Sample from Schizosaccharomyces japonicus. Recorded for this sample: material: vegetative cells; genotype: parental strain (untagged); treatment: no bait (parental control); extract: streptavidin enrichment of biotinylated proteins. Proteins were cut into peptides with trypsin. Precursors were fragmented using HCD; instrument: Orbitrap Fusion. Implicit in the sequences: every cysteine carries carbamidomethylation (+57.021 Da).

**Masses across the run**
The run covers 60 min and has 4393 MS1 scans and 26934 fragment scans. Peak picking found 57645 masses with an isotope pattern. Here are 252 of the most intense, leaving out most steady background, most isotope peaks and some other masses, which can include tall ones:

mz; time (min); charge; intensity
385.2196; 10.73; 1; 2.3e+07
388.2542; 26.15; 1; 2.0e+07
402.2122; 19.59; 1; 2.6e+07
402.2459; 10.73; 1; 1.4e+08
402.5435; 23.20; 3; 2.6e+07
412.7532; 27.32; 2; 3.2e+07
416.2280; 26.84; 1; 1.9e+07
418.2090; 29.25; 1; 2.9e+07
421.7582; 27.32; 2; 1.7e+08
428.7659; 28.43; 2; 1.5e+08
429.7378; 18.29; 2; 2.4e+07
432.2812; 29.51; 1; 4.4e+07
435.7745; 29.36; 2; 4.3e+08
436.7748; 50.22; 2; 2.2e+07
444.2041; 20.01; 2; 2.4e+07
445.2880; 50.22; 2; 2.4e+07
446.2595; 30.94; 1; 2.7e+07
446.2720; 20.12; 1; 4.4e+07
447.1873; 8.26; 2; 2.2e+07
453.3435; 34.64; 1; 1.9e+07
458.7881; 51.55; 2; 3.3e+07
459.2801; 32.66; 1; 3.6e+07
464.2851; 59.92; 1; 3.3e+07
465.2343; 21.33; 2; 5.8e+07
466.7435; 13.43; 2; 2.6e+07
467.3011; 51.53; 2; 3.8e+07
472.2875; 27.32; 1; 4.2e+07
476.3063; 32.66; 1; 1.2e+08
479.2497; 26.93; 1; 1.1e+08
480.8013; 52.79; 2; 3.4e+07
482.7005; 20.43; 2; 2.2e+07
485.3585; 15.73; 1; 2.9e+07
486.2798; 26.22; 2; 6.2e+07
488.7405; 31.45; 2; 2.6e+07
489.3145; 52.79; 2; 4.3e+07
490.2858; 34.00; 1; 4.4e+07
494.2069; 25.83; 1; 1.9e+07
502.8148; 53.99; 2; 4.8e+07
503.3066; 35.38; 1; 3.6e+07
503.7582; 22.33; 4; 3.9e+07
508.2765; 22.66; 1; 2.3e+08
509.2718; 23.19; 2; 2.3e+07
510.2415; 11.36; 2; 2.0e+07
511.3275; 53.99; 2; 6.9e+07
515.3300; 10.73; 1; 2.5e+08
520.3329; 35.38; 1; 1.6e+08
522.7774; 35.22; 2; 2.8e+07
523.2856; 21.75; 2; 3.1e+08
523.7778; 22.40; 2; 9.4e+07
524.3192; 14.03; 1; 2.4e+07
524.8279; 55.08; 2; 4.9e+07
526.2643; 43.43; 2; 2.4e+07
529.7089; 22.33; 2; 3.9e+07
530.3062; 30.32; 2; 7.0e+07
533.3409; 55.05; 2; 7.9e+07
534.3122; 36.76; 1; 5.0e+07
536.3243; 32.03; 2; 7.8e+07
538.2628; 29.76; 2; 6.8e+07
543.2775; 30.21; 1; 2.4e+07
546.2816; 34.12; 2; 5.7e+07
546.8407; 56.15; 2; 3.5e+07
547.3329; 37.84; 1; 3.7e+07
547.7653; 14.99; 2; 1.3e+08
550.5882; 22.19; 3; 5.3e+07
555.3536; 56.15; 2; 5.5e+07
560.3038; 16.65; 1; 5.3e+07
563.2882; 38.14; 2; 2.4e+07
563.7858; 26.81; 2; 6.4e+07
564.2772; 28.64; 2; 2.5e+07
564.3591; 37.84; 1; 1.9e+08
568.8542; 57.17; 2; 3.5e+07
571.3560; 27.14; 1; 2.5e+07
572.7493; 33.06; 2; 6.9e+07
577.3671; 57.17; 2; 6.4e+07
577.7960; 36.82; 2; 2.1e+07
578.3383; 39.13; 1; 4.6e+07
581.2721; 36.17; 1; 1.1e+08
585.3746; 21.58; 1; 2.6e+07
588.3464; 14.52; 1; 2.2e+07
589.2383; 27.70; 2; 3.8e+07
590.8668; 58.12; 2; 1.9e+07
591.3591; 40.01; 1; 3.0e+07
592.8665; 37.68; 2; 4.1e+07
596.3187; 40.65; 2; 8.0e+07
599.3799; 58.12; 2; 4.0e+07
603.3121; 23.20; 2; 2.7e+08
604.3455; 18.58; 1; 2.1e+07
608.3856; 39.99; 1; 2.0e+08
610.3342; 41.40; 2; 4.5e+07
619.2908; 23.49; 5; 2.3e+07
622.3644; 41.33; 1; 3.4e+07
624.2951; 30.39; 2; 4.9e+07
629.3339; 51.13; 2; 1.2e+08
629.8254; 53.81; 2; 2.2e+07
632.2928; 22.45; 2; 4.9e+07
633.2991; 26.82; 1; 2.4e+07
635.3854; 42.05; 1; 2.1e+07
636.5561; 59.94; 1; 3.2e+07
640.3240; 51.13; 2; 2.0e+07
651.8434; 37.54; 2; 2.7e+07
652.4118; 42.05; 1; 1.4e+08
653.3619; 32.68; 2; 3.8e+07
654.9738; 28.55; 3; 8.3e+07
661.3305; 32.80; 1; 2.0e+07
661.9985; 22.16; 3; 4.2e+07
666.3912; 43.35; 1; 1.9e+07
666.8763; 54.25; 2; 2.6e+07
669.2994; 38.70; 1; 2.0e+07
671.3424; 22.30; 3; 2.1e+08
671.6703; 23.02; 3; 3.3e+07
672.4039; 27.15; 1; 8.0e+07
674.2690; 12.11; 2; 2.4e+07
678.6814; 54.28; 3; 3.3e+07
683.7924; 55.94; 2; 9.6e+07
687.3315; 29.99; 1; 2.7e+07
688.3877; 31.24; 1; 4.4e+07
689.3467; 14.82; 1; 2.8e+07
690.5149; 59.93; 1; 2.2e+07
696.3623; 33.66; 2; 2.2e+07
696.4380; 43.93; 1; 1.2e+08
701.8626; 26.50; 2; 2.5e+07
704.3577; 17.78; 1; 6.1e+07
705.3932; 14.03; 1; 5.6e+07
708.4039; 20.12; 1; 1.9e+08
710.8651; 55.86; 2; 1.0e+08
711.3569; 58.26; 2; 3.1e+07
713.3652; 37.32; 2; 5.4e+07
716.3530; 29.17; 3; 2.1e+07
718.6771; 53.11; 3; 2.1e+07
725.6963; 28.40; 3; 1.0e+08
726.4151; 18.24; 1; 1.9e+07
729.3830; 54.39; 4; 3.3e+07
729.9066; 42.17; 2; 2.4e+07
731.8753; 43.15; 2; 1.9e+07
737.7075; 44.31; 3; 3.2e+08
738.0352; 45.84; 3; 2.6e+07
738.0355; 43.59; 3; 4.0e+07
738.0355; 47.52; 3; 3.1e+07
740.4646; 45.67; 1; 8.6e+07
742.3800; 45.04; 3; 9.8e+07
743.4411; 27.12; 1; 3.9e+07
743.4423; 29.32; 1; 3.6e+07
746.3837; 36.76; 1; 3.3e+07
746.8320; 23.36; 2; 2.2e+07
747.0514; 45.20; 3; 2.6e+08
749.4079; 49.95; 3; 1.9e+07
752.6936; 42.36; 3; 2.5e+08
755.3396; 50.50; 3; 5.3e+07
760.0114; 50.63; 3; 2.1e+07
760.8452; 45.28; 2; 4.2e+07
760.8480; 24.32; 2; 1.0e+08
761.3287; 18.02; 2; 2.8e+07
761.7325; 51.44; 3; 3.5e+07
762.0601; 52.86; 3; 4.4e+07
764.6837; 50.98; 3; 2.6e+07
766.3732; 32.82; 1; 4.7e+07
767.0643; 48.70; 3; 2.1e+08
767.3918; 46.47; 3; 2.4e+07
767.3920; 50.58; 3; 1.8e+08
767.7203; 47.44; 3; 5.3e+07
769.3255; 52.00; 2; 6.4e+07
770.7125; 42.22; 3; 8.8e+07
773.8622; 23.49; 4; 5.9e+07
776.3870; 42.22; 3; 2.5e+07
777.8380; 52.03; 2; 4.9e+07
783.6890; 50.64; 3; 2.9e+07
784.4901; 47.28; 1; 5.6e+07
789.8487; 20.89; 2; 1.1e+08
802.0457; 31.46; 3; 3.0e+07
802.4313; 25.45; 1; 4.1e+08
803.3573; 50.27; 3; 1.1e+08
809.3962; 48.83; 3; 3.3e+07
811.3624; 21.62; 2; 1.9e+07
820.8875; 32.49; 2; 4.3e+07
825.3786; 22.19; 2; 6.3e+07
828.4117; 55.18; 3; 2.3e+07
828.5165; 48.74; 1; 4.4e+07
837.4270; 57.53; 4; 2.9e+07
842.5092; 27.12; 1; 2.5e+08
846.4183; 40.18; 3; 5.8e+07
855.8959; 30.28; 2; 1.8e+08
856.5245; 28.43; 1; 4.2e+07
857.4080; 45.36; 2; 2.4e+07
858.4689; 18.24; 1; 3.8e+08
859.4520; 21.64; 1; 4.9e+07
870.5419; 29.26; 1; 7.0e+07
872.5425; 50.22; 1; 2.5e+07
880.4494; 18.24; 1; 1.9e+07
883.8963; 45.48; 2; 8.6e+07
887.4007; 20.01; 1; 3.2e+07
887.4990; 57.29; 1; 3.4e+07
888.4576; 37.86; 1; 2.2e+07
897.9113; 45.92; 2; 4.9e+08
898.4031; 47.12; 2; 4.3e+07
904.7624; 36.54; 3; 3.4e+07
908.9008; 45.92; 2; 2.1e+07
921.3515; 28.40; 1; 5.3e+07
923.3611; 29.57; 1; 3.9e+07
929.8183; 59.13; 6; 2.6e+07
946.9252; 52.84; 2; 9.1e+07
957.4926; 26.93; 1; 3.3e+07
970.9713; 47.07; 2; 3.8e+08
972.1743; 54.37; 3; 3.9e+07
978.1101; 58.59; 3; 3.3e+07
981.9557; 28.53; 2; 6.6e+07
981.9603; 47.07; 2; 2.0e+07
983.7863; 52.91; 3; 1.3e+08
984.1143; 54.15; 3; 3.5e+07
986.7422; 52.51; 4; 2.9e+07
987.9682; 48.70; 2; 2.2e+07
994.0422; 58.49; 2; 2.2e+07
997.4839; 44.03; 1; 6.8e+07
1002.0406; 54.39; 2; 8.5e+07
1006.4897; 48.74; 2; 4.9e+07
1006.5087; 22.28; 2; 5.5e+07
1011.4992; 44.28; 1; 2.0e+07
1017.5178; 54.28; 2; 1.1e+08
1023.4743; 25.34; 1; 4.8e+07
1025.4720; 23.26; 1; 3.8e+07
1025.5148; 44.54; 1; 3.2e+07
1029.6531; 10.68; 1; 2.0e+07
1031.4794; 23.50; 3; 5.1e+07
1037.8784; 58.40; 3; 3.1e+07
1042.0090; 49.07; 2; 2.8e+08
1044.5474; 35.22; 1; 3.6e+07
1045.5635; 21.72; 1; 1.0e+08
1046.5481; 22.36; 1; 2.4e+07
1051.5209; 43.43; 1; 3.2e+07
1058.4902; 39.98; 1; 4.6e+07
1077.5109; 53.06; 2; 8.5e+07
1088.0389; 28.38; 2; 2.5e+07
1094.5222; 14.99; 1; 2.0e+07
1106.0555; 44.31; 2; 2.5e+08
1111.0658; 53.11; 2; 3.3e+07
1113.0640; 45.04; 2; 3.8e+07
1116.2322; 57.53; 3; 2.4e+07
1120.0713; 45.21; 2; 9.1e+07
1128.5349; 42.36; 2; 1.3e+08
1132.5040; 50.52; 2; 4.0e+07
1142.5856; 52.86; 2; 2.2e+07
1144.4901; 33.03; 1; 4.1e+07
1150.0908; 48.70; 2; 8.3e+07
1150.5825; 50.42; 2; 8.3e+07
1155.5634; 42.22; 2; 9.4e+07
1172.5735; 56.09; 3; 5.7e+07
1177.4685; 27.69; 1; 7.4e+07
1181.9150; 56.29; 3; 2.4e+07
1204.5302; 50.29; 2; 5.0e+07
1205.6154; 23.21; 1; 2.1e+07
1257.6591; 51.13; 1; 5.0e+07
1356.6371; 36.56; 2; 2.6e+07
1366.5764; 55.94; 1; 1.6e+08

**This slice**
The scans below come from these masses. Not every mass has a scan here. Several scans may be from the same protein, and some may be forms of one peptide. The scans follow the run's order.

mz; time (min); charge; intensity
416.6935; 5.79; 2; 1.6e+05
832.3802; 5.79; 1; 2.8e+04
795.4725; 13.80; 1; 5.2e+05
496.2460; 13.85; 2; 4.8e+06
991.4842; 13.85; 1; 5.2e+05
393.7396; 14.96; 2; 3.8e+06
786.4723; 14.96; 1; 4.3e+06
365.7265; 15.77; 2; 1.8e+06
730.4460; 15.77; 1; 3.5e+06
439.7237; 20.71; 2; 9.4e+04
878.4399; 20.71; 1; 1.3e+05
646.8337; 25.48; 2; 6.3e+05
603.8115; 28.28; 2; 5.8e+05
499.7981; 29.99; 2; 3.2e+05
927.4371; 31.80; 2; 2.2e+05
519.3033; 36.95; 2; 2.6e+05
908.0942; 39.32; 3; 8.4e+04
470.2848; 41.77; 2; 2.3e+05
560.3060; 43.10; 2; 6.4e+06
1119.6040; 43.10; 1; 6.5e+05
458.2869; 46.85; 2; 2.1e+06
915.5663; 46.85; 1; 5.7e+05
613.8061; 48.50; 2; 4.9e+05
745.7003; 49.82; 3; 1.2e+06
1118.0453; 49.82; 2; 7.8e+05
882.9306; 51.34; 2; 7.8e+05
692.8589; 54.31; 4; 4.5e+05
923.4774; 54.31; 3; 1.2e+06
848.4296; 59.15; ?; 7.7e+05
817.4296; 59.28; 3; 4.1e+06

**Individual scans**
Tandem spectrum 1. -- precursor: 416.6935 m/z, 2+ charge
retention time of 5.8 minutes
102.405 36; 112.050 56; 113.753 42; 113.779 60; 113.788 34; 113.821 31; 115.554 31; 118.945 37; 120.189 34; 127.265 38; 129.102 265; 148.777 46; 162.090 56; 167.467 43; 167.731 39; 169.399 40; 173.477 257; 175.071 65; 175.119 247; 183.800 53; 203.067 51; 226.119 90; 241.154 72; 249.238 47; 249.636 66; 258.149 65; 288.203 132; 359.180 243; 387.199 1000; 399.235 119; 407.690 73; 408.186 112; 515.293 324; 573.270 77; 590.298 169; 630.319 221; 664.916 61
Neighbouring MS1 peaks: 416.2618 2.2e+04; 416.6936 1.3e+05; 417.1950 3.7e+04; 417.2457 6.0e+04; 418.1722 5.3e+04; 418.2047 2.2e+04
Ions assigned:
mz,ion
175.071,a2
175.119,y1
203.067,b2
249.636,y4-NH3++
258.149,y4++
359.180,y6++
387.199,y3
407.690,precursor-H2O++
515.293,y4
630.319,y5
Shortlist:
1. DSDKPDR: 0.98
Source protein: Pyruvate decarboxylase (SJAG_04842, B6K7W8)

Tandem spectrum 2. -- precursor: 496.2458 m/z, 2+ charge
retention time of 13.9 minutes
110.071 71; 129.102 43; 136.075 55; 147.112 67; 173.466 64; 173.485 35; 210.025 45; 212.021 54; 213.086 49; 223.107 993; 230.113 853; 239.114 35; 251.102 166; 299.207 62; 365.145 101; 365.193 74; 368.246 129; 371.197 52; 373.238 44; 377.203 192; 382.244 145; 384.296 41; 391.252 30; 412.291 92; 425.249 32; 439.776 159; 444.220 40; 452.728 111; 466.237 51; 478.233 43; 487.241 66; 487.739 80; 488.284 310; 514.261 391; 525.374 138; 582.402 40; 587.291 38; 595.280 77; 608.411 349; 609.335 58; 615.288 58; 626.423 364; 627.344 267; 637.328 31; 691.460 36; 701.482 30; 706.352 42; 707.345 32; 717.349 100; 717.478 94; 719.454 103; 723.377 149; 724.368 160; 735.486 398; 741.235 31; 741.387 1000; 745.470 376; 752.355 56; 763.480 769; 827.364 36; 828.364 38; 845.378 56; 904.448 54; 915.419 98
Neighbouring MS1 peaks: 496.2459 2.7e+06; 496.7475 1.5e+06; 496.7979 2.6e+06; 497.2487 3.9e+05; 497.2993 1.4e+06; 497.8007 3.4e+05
Ions assigned:
mz,ion
110.071,imm H
129.102,y1-H2O
136.075,imm Y
147.112,y1
223.107,a2
239.114,int(HT)
251.102,b2
365.145,b3
365.193,int(NIH)
371.197,y6++
377.203,y3
444.220,y7-NH3++
452.728,y7++
466.237,int(NIHT)
478.233,b4
487.241,precursor-H2O++
487.739,precursor-H2O++ isotope
514.261,y4
587.291,a5
609.335,y5-H2O
615.288,b5
627.344,y5
723.377,y6-H2O
724.368,y6-NH3
741.387,y6
827.364,b7-H2O
828.364,b7-H2O isotope
845.378,b7
904.448,y7
Shortlist:
1. SYNIHTEK: 0.99
Source protein: Pyruvate decarboxylase (SJAG_04842, B6K7W8)

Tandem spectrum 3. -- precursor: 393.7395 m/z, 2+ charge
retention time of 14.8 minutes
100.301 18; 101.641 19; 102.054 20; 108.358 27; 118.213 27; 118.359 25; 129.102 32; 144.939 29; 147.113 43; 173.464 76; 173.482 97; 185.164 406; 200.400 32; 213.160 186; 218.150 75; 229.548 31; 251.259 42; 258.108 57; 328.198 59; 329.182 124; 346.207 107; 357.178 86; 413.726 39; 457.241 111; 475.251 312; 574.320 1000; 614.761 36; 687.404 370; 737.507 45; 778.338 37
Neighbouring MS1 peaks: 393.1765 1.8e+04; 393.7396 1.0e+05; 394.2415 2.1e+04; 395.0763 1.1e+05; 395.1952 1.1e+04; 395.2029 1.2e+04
Ions assigned:
mz,ion
102.054,imm E
129.102,y1-H2O
147.113,y1
185.164,a2
213.160,b2
218.150,y2
258.108,int(EQ)
328.198,y3-H2O
329.182,y3-NH3
346.207,y3
357.178,int(VEQ)
457.241,y4-H2O
475.251,y4
574.320,y5
687.404,y6
Shortlist:
1. VLVEQAK: 0.99
Source protein: Pyruvate decarboxylase (SJAG_04842, B6K7W8)

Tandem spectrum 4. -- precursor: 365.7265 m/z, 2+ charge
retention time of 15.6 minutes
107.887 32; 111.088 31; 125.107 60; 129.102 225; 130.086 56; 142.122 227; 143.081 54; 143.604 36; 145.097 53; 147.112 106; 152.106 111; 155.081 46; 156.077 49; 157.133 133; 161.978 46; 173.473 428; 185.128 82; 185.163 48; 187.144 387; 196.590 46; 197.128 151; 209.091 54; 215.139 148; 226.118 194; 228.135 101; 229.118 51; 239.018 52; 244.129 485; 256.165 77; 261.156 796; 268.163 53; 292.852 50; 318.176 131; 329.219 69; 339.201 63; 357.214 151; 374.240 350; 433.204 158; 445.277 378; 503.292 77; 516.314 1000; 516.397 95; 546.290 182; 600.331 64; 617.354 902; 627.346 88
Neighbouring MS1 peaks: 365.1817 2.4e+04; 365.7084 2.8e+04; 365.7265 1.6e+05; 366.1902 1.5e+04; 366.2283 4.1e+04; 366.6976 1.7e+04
Ions assigned:
mz,ion
129.102,y1-H2O
130.086,y1-NH3
143.081,int(AA)
147.112,y1
157.133,int(AI-CO)
185.128,int(AI)
187.144,a2
197.128,b2-H2O
215.139,b2
228.135,int(IN)
244.129,y2-NH3
256.165,int(AAI)
261.156,y2
268.163,b3-H2O
329.219,a4
339.201,b4-H2O
357.214,b4
374.240,y3
445.277,y4
516.314,y5
600.331,y6-NH3
Shortlist:
1. LTAAINK: 0.99
Source protein: Pyruvate decarboxylase (SJAG_04842, B6K7W8)

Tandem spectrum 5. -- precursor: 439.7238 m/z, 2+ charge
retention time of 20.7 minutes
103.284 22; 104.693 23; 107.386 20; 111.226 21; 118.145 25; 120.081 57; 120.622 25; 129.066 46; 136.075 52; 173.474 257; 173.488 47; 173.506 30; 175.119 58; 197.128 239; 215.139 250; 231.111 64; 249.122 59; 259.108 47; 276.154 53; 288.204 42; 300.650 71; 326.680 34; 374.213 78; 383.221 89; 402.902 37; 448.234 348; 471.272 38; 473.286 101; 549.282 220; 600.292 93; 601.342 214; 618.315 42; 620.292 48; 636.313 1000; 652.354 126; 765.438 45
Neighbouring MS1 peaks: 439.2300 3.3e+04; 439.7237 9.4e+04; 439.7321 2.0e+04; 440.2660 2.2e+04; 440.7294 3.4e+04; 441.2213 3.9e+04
Ions assigned:
mz,ion
175.119,y1
215.139,a2
288.204,y2
448.234,y3
549.282,y4
636.313,y5
Shortlist:
1. EISTCIR: 0.99
Source protein: Pyruvate decarboxylase (SJAG_04842, B6K7W8)

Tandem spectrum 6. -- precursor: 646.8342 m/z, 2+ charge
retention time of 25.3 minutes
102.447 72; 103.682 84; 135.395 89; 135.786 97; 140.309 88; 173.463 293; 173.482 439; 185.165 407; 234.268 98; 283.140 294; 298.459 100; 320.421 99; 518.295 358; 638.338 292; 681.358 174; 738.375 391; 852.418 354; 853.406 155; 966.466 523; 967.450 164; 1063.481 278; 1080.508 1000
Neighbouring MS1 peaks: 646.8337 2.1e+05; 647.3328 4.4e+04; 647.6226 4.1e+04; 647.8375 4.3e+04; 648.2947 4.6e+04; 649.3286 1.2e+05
Ions assigned:
mz,ion
185.165,a2
518.295,y4
681.358,y5
738.375,y6
852.418,y7
966.466,y8
1063.481,y9-NH3
1080.508,y9
Shortlist:
1. VINNNGYTIER: 0.99
Source protein: Pyruvate decarboxylase (SJAG_04842, B6K7W8)

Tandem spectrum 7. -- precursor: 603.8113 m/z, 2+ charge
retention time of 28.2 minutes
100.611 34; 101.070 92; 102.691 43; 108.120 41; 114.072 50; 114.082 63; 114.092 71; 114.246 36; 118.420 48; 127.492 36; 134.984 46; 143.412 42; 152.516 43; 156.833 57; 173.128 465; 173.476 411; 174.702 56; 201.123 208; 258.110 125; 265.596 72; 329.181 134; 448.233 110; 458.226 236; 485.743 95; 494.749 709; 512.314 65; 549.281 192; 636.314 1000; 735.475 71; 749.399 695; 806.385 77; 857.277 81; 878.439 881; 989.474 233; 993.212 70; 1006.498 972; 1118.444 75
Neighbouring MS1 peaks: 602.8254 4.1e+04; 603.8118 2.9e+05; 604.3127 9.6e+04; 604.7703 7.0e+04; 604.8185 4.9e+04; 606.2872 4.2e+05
Compared with scan 5, this peptide measures about 328.17 Da heavier. The peaks in common include that scan's y3, y4 and y5.
Ions assigned:
mz,ion
101.070,imm Q
173.128,a2
201.123,b2
258.110,int(QE)
329.181,b3
448.233,y3
458.226,b4
494.749,y8-H2O++
549.281,y4
636.314,y5
749.399,y6
878.439,y7
989.474,y8-NH3
1006.498,y8
Shortlist:
1. TVQEISTCIR: 0.99
Source protein: Pyruvate decarboxylase (SJAG_04842, B6K7W8)

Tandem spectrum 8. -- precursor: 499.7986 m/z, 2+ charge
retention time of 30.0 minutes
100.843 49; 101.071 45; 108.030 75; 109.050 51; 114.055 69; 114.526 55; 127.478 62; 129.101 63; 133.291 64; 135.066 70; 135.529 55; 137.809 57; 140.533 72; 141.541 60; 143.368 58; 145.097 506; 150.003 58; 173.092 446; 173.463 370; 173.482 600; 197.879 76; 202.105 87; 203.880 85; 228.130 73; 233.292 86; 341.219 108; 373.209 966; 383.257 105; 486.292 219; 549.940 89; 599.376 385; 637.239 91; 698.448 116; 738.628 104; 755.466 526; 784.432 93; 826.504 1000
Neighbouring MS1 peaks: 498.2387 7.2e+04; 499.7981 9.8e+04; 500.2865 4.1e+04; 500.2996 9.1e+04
Ions assigned:
mz,ion
129.101,y1-H2O
145.097,a2
173.092,b2
341.219,int(AGVL)
373.209,y3
486.292,y4
599.376,y5
698.448,y6
755.466,y7
826.504,y8
Shortlist:
1. TAAGVLLPEK: 0.99
Source protein: Hsp10-like protein (hsp10, B6JYM1)

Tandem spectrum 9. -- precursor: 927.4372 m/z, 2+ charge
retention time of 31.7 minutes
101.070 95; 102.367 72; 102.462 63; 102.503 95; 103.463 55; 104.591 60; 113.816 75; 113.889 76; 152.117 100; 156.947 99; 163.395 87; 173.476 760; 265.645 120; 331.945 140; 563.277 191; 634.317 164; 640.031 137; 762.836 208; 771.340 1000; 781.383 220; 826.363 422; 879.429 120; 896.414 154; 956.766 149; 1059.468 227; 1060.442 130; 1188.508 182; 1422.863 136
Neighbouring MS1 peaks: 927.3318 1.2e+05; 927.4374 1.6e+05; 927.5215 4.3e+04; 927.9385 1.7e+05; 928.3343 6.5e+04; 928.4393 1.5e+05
Ions assigned:
mz,ion
101.070,imm Q
563.277,y5
634.317,y6
762.836,y13-NH3++
771.340,y13++
781.383,y7
826.363,y14-H2O++
896.414,y8
1059.468,y9
1188.508,y10
Shortlist:
1. LAQPQQEYDFASSNQK: 0.90
Source protein: G2/M transition checkpoint protein Sum2 (sum2, B6K0S5)

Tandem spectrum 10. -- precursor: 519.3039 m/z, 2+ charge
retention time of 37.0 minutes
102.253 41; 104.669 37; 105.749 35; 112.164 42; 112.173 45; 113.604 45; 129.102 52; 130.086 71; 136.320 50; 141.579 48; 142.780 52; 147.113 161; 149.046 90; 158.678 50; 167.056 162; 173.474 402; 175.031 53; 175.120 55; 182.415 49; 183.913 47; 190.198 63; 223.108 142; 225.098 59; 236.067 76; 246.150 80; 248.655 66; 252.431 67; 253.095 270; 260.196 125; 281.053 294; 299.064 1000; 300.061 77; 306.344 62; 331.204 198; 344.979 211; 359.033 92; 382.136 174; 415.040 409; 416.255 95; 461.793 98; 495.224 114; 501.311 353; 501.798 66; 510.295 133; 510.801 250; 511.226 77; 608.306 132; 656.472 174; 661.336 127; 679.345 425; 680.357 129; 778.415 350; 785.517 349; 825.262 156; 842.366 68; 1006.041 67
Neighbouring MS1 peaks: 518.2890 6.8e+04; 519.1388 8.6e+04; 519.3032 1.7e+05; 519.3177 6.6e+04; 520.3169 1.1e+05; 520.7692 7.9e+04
Ions assigned:
mz,ion
129.102,y1-H2O
130.086,y1-NH3
147.113,y1
225.098,a2
253.095,b2
260.196,y2
382.136,b3
461.793,y8++
495.224,b4
510.295,precursor-H2O++
608.306,b5
656.472,y6
661.336,b6-H2O
679.345,b6
778.415,b7
785.517,y7
Shortlist:
1. DHELLAVIK: 0.99
Source protein: Hsp10-like protein (hsp10, B6JYM1)

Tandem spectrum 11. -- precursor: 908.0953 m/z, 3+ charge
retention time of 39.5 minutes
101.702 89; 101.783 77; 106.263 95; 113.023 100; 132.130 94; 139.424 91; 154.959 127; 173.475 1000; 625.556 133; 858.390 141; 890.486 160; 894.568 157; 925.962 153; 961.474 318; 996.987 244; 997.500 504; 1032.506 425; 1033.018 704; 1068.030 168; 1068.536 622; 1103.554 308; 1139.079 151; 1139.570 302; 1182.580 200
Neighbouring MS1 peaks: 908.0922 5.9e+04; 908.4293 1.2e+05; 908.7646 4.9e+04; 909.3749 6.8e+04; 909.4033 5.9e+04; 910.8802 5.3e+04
Ions assigned:
mz,ion
925.962,y17++
961.474,y18++
996.987,y19++
1032.506,y20++
1068.030,y21++
1103.554,y22++
1139.079,y23++
1182.580,y24++
Shortlist:
1. DNESAAAAAAAAAAGFRPNEQQHPSNR: 0.90
Source protein: G2/M transition checkpoint protein Sum2 (sum2, B6K0S5)

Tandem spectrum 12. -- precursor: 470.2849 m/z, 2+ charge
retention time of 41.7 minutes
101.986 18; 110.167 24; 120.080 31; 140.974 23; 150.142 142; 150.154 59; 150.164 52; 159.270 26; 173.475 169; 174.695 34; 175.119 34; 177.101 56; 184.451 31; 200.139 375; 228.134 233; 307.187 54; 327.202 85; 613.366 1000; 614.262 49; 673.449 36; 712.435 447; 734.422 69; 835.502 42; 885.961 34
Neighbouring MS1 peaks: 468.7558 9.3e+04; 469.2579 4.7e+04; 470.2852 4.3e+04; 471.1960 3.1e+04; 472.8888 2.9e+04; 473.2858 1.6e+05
Ions assigned:
mz,ion
175.119,y1
200.139,a2
228.134,b2
307.187,y5++
327.202,b3
613.366,y5
712.435,y6
Shortlist:
1. NIVPLLDR: 0.90
Source protein: Hsp10-like protein (hsp10, B6JYM1)

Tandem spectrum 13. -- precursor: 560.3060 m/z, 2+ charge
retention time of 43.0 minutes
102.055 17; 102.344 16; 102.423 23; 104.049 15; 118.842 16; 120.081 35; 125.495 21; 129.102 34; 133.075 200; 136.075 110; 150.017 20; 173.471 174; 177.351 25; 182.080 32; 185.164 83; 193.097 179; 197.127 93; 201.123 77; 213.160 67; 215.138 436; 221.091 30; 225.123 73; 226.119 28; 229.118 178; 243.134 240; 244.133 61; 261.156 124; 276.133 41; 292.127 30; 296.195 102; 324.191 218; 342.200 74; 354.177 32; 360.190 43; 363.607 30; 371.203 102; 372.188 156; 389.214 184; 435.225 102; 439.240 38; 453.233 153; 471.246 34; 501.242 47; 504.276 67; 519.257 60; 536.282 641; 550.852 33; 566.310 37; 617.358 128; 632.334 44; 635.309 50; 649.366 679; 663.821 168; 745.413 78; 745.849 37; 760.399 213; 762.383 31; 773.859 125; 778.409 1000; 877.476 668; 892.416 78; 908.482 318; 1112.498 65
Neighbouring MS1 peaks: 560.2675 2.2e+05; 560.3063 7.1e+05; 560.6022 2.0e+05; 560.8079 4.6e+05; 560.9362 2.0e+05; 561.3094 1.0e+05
Ions assigned:
mz,ion
102.055,a1
120.081,imm F
129.102,y1-H2O
185.164,int(LV-CO)
201.123,int(VE-CO)
213.160,int(LV)
215.138,a2
225.123,b2-H2O
229.118,int(VE)
243.134,b2
261.156,y2
276.133,int(FQ)
324.191,b3-H2O
342.200,b3
371.203,y3-H2O
372.188,y3-NH3
389.214,y3
439.240,y7++
453.233,b4-H2O
471.246,b4
519.257,y4-NH3
536.282,y4
632.334,y5-NH3
649.366,y5
760.399,y6-H2O
778.409,y6
877.476,y7
Shortlist:
1. ELVELFQNK: 0.99
Source protein: Pyruvate decarboxylase (SJAG_04842, B6K7W8)

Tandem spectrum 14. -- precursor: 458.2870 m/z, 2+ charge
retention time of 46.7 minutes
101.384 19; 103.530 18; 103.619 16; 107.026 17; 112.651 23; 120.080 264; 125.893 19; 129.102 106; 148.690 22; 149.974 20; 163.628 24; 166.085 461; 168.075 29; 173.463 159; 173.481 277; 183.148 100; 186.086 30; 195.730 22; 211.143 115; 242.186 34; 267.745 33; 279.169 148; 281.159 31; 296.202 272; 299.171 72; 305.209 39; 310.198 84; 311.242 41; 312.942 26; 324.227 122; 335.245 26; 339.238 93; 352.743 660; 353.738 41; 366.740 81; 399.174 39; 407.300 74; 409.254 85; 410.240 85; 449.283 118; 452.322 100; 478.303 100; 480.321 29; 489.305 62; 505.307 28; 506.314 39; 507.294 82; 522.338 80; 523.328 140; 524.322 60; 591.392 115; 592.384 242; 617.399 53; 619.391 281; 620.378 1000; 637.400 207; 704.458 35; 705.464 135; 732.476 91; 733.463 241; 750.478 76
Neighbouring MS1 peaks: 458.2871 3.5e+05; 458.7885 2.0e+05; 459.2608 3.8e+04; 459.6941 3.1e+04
Ions assigned:
mz,ion
120.080,imm F
166.085,y1
168.075,b2-H2O
183.148,int(PI-CO)
186.086,b2
211.143,int(PI)
242.186,int(LK)
279.169,y2
281.159,b3-H2O
299.171,b3
310.198,b6-H2O++
324.227,int(PII)
339.238,int(LKP)
366.740,b7-H2O++
409.254,b4-H2O
410.240,b4-NH3
449.283,precursor-H2O++
452.322,int(LKPI)
489.305,y4
507.294,b5-NH3
524.322,b5
617.399,y5
619.391,b6-H2O
620.378,b6-NH3
637.400,b6
732.476,b7-H2O
733.463,b7-NH3
750.478,b7
Shortlist:
1. QGLKPIIF: 0.99
Source protein: Pyruvate decarboxylase (SJAG_04842, B6K7W8)

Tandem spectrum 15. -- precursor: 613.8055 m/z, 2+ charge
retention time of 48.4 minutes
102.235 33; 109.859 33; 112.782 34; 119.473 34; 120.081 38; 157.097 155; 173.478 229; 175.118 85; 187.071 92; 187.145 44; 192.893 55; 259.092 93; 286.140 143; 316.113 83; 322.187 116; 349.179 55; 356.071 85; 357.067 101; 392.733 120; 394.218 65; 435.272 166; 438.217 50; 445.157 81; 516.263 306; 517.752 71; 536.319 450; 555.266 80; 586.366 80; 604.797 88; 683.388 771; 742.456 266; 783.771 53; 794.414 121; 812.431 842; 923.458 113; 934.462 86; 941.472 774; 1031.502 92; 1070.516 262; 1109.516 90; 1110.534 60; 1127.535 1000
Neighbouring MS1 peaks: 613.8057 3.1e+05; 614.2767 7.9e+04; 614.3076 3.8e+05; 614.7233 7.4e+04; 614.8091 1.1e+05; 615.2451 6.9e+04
Ions assigned:
mz,ion
120.081,imm F
157.097,b2
175.118,y1
187.071,int(GE)
259.092,int(EE)
286.140,b3
316.113,int(GEE)
322.187,y2
435.272,y3
445.157,int(GEEE)
536.319,y4
555.266,y9-H2O++
604.797,precursor-H2O++
683.388,y5
794.414,y6-H2O
812.431,y6
923.458,y7-H2O
941.472,y7
1070.516,y8
1127.535,y9
Shortlist:
1. VGEEEFTLFR: 0.99
Source protein: Hsp10-like protein (hsp10, B6JYM1)

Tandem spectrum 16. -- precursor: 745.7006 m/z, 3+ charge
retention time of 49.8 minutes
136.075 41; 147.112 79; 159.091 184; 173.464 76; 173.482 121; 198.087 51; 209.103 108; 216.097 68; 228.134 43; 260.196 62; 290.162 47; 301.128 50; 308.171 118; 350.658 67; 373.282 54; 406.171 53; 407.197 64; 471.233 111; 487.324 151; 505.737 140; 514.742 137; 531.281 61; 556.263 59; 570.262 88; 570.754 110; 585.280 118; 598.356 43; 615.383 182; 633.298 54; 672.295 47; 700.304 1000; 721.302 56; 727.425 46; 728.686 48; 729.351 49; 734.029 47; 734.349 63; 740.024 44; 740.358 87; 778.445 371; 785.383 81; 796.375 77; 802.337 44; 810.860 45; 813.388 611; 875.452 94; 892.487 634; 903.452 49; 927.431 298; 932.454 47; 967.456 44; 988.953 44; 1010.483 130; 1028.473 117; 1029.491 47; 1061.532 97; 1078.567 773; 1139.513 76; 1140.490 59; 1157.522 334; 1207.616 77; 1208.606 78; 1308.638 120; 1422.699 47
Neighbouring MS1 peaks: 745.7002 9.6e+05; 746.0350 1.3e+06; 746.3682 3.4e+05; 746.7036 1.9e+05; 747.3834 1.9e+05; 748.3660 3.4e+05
Ions assigned:
mz,ion
136.075,imm Y
147.112,y1
159.091,imm W
198.087,int(NT-H2O)
209.103,b2
216.097,int(NT)
228.134,int(IN)
260.196,y2
290.162,b3-H2O
301.128,int(WN)
308.171,b3
350.658,b6++
373.282,y3
406.171,int(NYQ)
407.197,b7++
471.233,b4
487.324,y4
505.737,b9-H2O++
514.742,b9++
531.281,y8-NH3++
570.262,b10-H2O++
570.754,b10-NH3++
585.280,b5
598.356,y5-NH3
615.383,y5
672.295,b11++
700.304,b6
740.024,precursor-NH3+++
740.358,precursor-NH3+++ isotope
778.445,y6
802.337,b13-NH3++
810.860,b13++
813.388,b7
875.452,y7-NH3
892.487,y7
927.431,b8
1028.473,b9
1061.532,y8-NH3
1078.567,y8
1139.513,b10-H2O
1140.490,b10-NH3
1157.522,b10
1207.616,y9
1308.638,y10
1422.699,y11
Shortlist:
1. HAVYNDINTEWNYQNLLK: 0.99
Source protein: Pyruvate decarboxylase (SJAG_04842, B6K7W8)

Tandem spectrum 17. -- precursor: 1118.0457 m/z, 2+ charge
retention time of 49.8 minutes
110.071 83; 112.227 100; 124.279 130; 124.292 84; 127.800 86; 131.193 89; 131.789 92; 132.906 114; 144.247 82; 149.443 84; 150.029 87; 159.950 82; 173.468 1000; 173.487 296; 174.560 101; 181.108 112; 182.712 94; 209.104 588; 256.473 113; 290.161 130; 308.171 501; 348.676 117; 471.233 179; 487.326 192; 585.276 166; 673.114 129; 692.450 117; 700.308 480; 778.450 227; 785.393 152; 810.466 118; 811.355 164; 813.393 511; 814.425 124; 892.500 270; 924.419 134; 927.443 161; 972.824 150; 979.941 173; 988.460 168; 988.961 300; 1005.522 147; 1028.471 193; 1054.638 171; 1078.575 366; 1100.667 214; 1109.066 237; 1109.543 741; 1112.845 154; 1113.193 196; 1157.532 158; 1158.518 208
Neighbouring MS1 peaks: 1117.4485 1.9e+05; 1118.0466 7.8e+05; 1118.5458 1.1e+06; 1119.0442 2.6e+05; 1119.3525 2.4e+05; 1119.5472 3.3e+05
Same neutral mass as scan 16, at another charge and at about the same time. The peaks in common include scan 16's b7, b8, b9, b10, y4, y6, y7 and y8.
Ions assigned:
mz,ion
110.071,imm H
181.108,a2
209.104,b2
290.161,b3-H2O
308.171,b3
471.233,b4
487.326,y4
585.276,b5
700.308,b6
778.450,y6
785.393,a7
813.393,b7
892.500,y7
927.443,b8
979.941,b16-NH3++
988.460,b16++
988.961,b16++ isotope
1028.471,b9
1078.575,y8
1109.543,precursor-NH3++
1157.532,b10
Shortlist:
1. HAVYNDINTEWNYQNLLK: 0.99
Source protein: Pyruvate decarboxylase (SJAG_04842, B6K7W8)

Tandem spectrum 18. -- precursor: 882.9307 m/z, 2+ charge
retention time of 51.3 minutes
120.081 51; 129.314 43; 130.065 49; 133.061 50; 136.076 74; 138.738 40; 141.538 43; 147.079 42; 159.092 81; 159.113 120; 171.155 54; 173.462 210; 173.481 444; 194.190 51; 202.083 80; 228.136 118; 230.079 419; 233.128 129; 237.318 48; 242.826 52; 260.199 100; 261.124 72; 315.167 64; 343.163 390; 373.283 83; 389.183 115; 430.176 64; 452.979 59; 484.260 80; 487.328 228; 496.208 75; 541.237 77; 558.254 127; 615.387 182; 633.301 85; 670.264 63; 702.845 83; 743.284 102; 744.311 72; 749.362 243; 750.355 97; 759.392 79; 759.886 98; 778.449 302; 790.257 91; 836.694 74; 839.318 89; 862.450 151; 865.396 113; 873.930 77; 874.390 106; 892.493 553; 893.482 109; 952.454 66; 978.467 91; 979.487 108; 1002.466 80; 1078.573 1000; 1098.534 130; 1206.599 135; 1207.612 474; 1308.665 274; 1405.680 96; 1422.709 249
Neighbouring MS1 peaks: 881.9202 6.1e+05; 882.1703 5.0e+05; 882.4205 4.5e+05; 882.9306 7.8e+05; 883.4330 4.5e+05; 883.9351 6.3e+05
Relative to scan 17, the neutral mass is about 470.23 Da lighter. Shared peaks include scan 17's y4, y6, y7 and y8. Shifted by that mass: scan 17's b6 to 230.079 (b2 here), b7 to 343.163 (b3 here), b9 to 558.254 (b5 here).
Ions assigned:
mz,ion
136.076,imm Y
159.092,imm W
202.083,a2
228.136,int(IN)
230.079,b2
260.199,y2
315.167,a3
343.163,b3
373.283,y3
430.176,int(EWN)
487.328,y4
558.254,b5
615.387,y5
759.392,y12-H2O++
759.886,y12-NH3++
778.449,y6
873.930,precursor-H2O++
892.493,y7
1078.573,y8
1207.612,y9
1308.665,y10
1405.680,y11-NH3
1422.709,y11
Shortlist:
1. NDINTEWNYQNLLK: 0.99
Source protein: Pyruvate decarboxylase (SJAG_04842, B6K7W8)

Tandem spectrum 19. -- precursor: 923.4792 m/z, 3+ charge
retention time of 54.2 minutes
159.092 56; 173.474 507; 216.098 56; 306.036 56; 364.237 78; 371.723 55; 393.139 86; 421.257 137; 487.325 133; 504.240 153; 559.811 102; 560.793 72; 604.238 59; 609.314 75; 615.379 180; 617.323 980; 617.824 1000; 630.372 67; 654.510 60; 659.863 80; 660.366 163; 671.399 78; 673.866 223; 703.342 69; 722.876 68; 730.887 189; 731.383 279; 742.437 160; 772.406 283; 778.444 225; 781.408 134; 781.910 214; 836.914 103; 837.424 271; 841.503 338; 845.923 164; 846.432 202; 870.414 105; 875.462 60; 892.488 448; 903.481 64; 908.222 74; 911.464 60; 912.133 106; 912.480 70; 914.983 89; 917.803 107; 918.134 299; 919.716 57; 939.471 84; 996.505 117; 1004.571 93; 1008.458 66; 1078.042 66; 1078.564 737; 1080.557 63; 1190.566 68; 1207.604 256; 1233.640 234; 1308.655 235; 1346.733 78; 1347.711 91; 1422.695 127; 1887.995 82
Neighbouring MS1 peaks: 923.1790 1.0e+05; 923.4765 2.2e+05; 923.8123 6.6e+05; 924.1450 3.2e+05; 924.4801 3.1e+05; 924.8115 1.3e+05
Against scan 16, the neutral mass is about 533.34 Da heavier. The peaks in common include that scan's y4, y5, y6, y7, y8, y9, y10 and y11. Moved by the same mass, divided by the ion's charge: that scan's b2 to 742.437 (b7 here), b3 to 841.503 (b8 here), b4 to 1004.571 (b9 here), b6 to 1233.640 (b11 here), b6++ to 617.323 (b11++ here).
Ions assigned:
mz,ion
159.092,imm W
216.098,int(NT)
364.237,b3
371.723,b7++
393.139,int(YND)
421.257,b4
487.325,y4
559.811,b10++
615.379,y5
617.323,b11++
617.824,b11++ isotope
671.399,b6
673.866,b12++
703.342,y11-NH3++
730.887,b13++
731.383,b13++ isotope
742.437,b7
772.406,b14-H2O++
778.444,y6
781.408,b14++
781.910,b14++ isotope
836.914,b15-H2O++
837.424,b15-NH3++
841.503,b8
845.923,b15++
846.432,b15++ isotope
875.462,y7-NH3
892.488,y7
917.803,precursor-NH3+++
918.134,precursor-NH3+++ isotope
1004.571,b9
1078.564,y8
1190.566,y9-NH3
1207.604,y9
1233.640,b11
1308.655,y10
1346.733,b12
1422.695,y11
Shortlist:
1. LIHGLHAVYNDINTEWNYQNLLK: 0.99
Source protein: Pyruvate decarboxylase (SJAG_04842, B6K7W8)

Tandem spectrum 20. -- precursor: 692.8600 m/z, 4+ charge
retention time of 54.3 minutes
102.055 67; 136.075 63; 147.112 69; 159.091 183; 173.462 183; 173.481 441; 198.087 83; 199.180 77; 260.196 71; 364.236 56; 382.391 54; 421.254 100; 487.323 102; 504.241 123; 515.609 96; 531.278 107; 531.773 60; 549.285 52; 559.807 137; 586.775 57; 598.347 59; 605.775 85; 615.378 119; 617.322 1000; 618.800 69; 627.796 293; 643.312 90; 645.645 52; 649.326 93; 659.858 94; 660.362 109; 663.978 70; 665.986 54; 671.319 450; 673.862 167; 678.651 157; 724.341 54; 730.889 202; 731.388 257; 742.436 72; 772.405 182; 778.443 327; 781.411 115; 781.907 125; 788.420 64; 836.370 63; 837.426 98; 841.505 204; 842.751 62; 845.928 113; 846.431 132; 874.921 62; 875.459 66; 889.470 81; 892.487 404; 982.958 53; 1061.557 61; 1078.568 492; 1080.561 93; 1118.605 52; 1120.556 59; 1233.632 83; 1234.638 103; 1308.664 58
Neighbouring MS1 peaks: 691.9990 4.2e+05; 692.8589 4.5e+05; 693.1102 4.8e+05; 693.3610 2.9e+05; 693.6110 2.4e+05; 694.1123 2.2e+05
The same neutral mass as scan 19, in a different charge state and at about the same time. Shared peaks include scan 19's b14++, b15++, y4, y5, y6, y7, y8 and y10.
Ions assigned:
mz,ion
102.055,imm E
136.075,imm Y
147.112,y1
159.091,imm W
199.180,a2
260.196,y2
364.236,b3
421.254,b4
487.323,y4
531.278,y8-NH3++
559.807,b10++
598.347,y5-NH3
615.378,y5
617.322,b11++
673.862,b12++
730.889,b13++
731.388,b13++ isotope
742.436,b7
772.405,b14-H2O++
778.443,y6
781.411,b14++
781.907,b14++ isotope
837.426,b15-NH3++
841.505,b8
845.928,b15++
846.431,b15++ isotope
875.459,y7-NH3
892.487,y7
1078.568,y8
1118.605,b10
1233.632,b11
1234.638,b11 isotope
1308.664,y10
Shortlist:
1. LIHGLHAVYNDINTEWNYQNLLK: 0.99
Source protein: Pyruvate decarboxylase (SJAG_04842, B6K7W8)

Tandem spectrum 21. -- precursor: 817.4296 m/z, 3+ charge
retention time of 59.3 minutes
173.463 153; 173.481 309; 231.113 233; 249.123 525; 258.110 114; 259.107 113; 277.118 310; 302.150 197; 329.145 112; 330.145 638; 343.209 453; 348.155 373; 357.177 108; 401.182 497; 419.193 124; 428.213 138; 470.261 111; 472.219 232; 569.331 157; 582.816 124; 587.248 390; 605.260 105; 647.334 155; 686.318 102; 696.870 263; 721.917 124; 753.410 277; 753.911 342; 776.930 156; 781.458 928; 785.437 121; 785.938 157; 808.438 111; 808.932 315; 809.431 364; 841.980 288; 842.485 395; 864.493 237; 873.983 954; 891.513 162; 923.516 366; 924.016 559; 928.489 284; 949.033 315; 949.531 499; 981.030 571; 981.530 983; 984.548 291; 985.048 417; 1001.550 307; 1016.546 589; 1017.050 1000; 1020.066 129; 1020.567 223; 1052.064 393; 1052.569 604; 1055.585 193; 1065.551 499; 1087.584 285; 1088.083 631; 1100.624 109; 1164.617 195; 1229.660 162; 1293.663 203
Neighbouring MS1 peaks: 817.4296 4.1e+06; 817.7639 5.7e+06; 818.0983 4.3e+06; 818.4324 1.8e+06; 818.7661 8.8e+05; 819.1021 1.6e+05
Ions assigned:
mz,ion
249.123,a2
258.110,int(AAD)
259.107,b2-H2O
277.118,b2
329.145,int(AAAD)
330.145,b3-H2O
343.209,y3
348.155,b3
357.177,int(AADV)
401.182,b4-H2O
419.193,b4
470.261,int(QLVE)
472.219,b5-H2O
582.816,y10++
587.248,b6-H2O
605.260,b6
647.334,y11++
686.318,b7-H2O
696.870,y12++
753.410,y13++
753.911,y13++ isotope
781.458,y7
808.438,y14-H2O++
808.932,y14-NH3++
809.431,y14-NH3++ isotope
841.980,y15-CH4SO++
842.485,y15-CH4SO++ isotope
864.493,y8-CH4SO
873.983,y15++
891.513,y16-CH4SO++
923.516,y16++
924.016,y16++ isotope
928.489,y8
949.033,y17-CH4SO++
949.531,y17-CH4SO++ isotope
981.030,y17++
981.530,y17++ isotope
984.548,y18-CH4SO++
985.048,y18-CH4SO++ isotope
1001.550,y9-CH4SO
1016.546,y18++
1017.050,y18++ isotope
1020.066,y19-CH4SO++
1020.567,y19-CH4SO++ isotope
1052.064,y19++
1052.569,y19++ isotope
1055.585,y20-CH4SO++
1065.551,y9
1087.584,y20++
1088.083,y20++ isotope
1100.624,y10-CH4SO
1164.617,y10
1229.660,y11-CH4SO
1293.663,y11
Shortlist:
1. EFAAADVIQLVEVHM[Oxidation]PLLDAPR: 0.99
Source protein: Pyruvate decarboxylase (SJAG_04842, B6K7W8)

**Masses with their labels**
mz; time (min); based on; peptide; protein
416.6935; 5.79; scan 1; DSDKPDR; Pyruvate decarboxylase (B6K7W8)
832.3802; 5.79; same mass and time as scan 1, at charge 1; DSDKPDR; Pyruvate decarboxylase (B6K7W8)
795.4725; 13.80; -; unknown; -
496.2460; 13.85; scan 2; SYNIHTEK; Pyruvate decarboxylase (B6K7W8)
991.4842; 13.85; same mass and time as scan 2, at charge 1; SYNIHTEK; Pyruvate decarboxylase (B6K7W8)
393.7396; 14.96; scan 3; VLVEQAK; Pyruvate decarboxylase (B6K7W8)
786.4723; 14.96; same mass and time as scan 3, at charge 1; VLVEQAK; Pyruvate decarboxylase (B6K7W8)
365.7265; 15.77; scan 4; LTAAINK; Pyruvate decarboxylase (B6K7W8)
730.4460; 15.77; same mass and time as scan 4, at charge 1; LTAAINK; Pyruvate decarboxylase (B6K7W8)
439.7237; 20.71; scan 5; EISTCIR; Pyruvate decarboxylase (B6K7W8)
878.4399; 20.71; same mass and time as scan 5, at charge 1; EISTCIR; Pyruvate decarboxylase (B6K7W8)
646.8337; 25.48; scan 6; VINNNGYTIER; Pyruvate decarboxylase (B6K7W8)
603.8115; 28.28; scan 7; TVQEISTCIR; Pyruvate decarboxylase (B6K7W8)
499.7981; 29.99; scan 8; TAAGVLLPEK; hsp10
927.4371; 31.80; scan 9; LAQPQQEYDFASSNQK; sum2
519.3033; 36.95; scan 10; DHELLAVIK; hsp10
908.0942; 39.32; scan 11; DNESAAAAAAAAAAGFRPNEQQHPSNR; sum2
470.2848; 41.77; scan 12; NIVPLLDR; hsp10
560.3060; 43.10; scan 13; ELVELFQNK; Pyruvate decarboxylase (B6K7W8)
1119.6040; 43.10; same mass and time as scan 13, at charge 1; ELVELFQNK; Pyruvate decarboxylase (B6K7W8)
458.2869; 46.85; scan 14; QGLKPIIF; Pyruvate decarboxylase (B6K7W8)
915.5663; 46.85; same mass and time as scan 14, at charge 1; QGLKPIIF; Pyruvate decarboxylase (B6K7W8)
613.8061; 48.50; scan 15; VGEEEFTLFR; hsp10
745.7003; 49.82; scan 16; HAVYNDINTEWNYQNLLK; Pyruvate decarboxylase (B6K7W8)
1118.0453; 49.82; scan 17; HAVYNDINTEWNYQNLLK; Pyruvate decarboxylase (B6K7W8)
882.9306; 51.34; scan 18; NDINTEWNYQNLLK; Pyruvate decarboxylase (B6K7W8)
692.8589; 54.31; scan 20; LIHGLHAVYNDINTEWNYQNLLK; Pyruvate decarboxylase (B6K7W8)
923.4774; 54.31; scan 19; LIHGLHAVYNDINTEWNYQNLLK; Pyruvate decarboxylase (B6K7W8)
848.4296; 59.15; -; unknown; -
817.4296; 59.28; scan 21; EFAAADVIQLVEVHM[Oxidation]PLLDAPR; Pyruvate decarboxylase (B6K7W8)

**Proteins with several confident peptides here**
- Scans 1, 2, 3, 4, 5, 6, 7, 13, 14, 16, 17, 18, 19, 20 and 21: 13 peptides of Pyruvate decarboxylase (SJAG_04842, B6K7W8). These scans cover residues 437-443, 457-508 and 517-569 of its 571 residues.
- Scans 8, 10, 12 and 15: 4 peptides of Hsp10-like protein (hsp10, B6JYM1). These scans cover residues 10-17, 29-38 and 85-103 of its 104 residues.
- Scans 9 and 11: 2 peptides of G2/M transition checkpoint protein Sum2 (sum2, B6K0S5). These scans cover residues 256-282 and 300-315 of its 439 residues.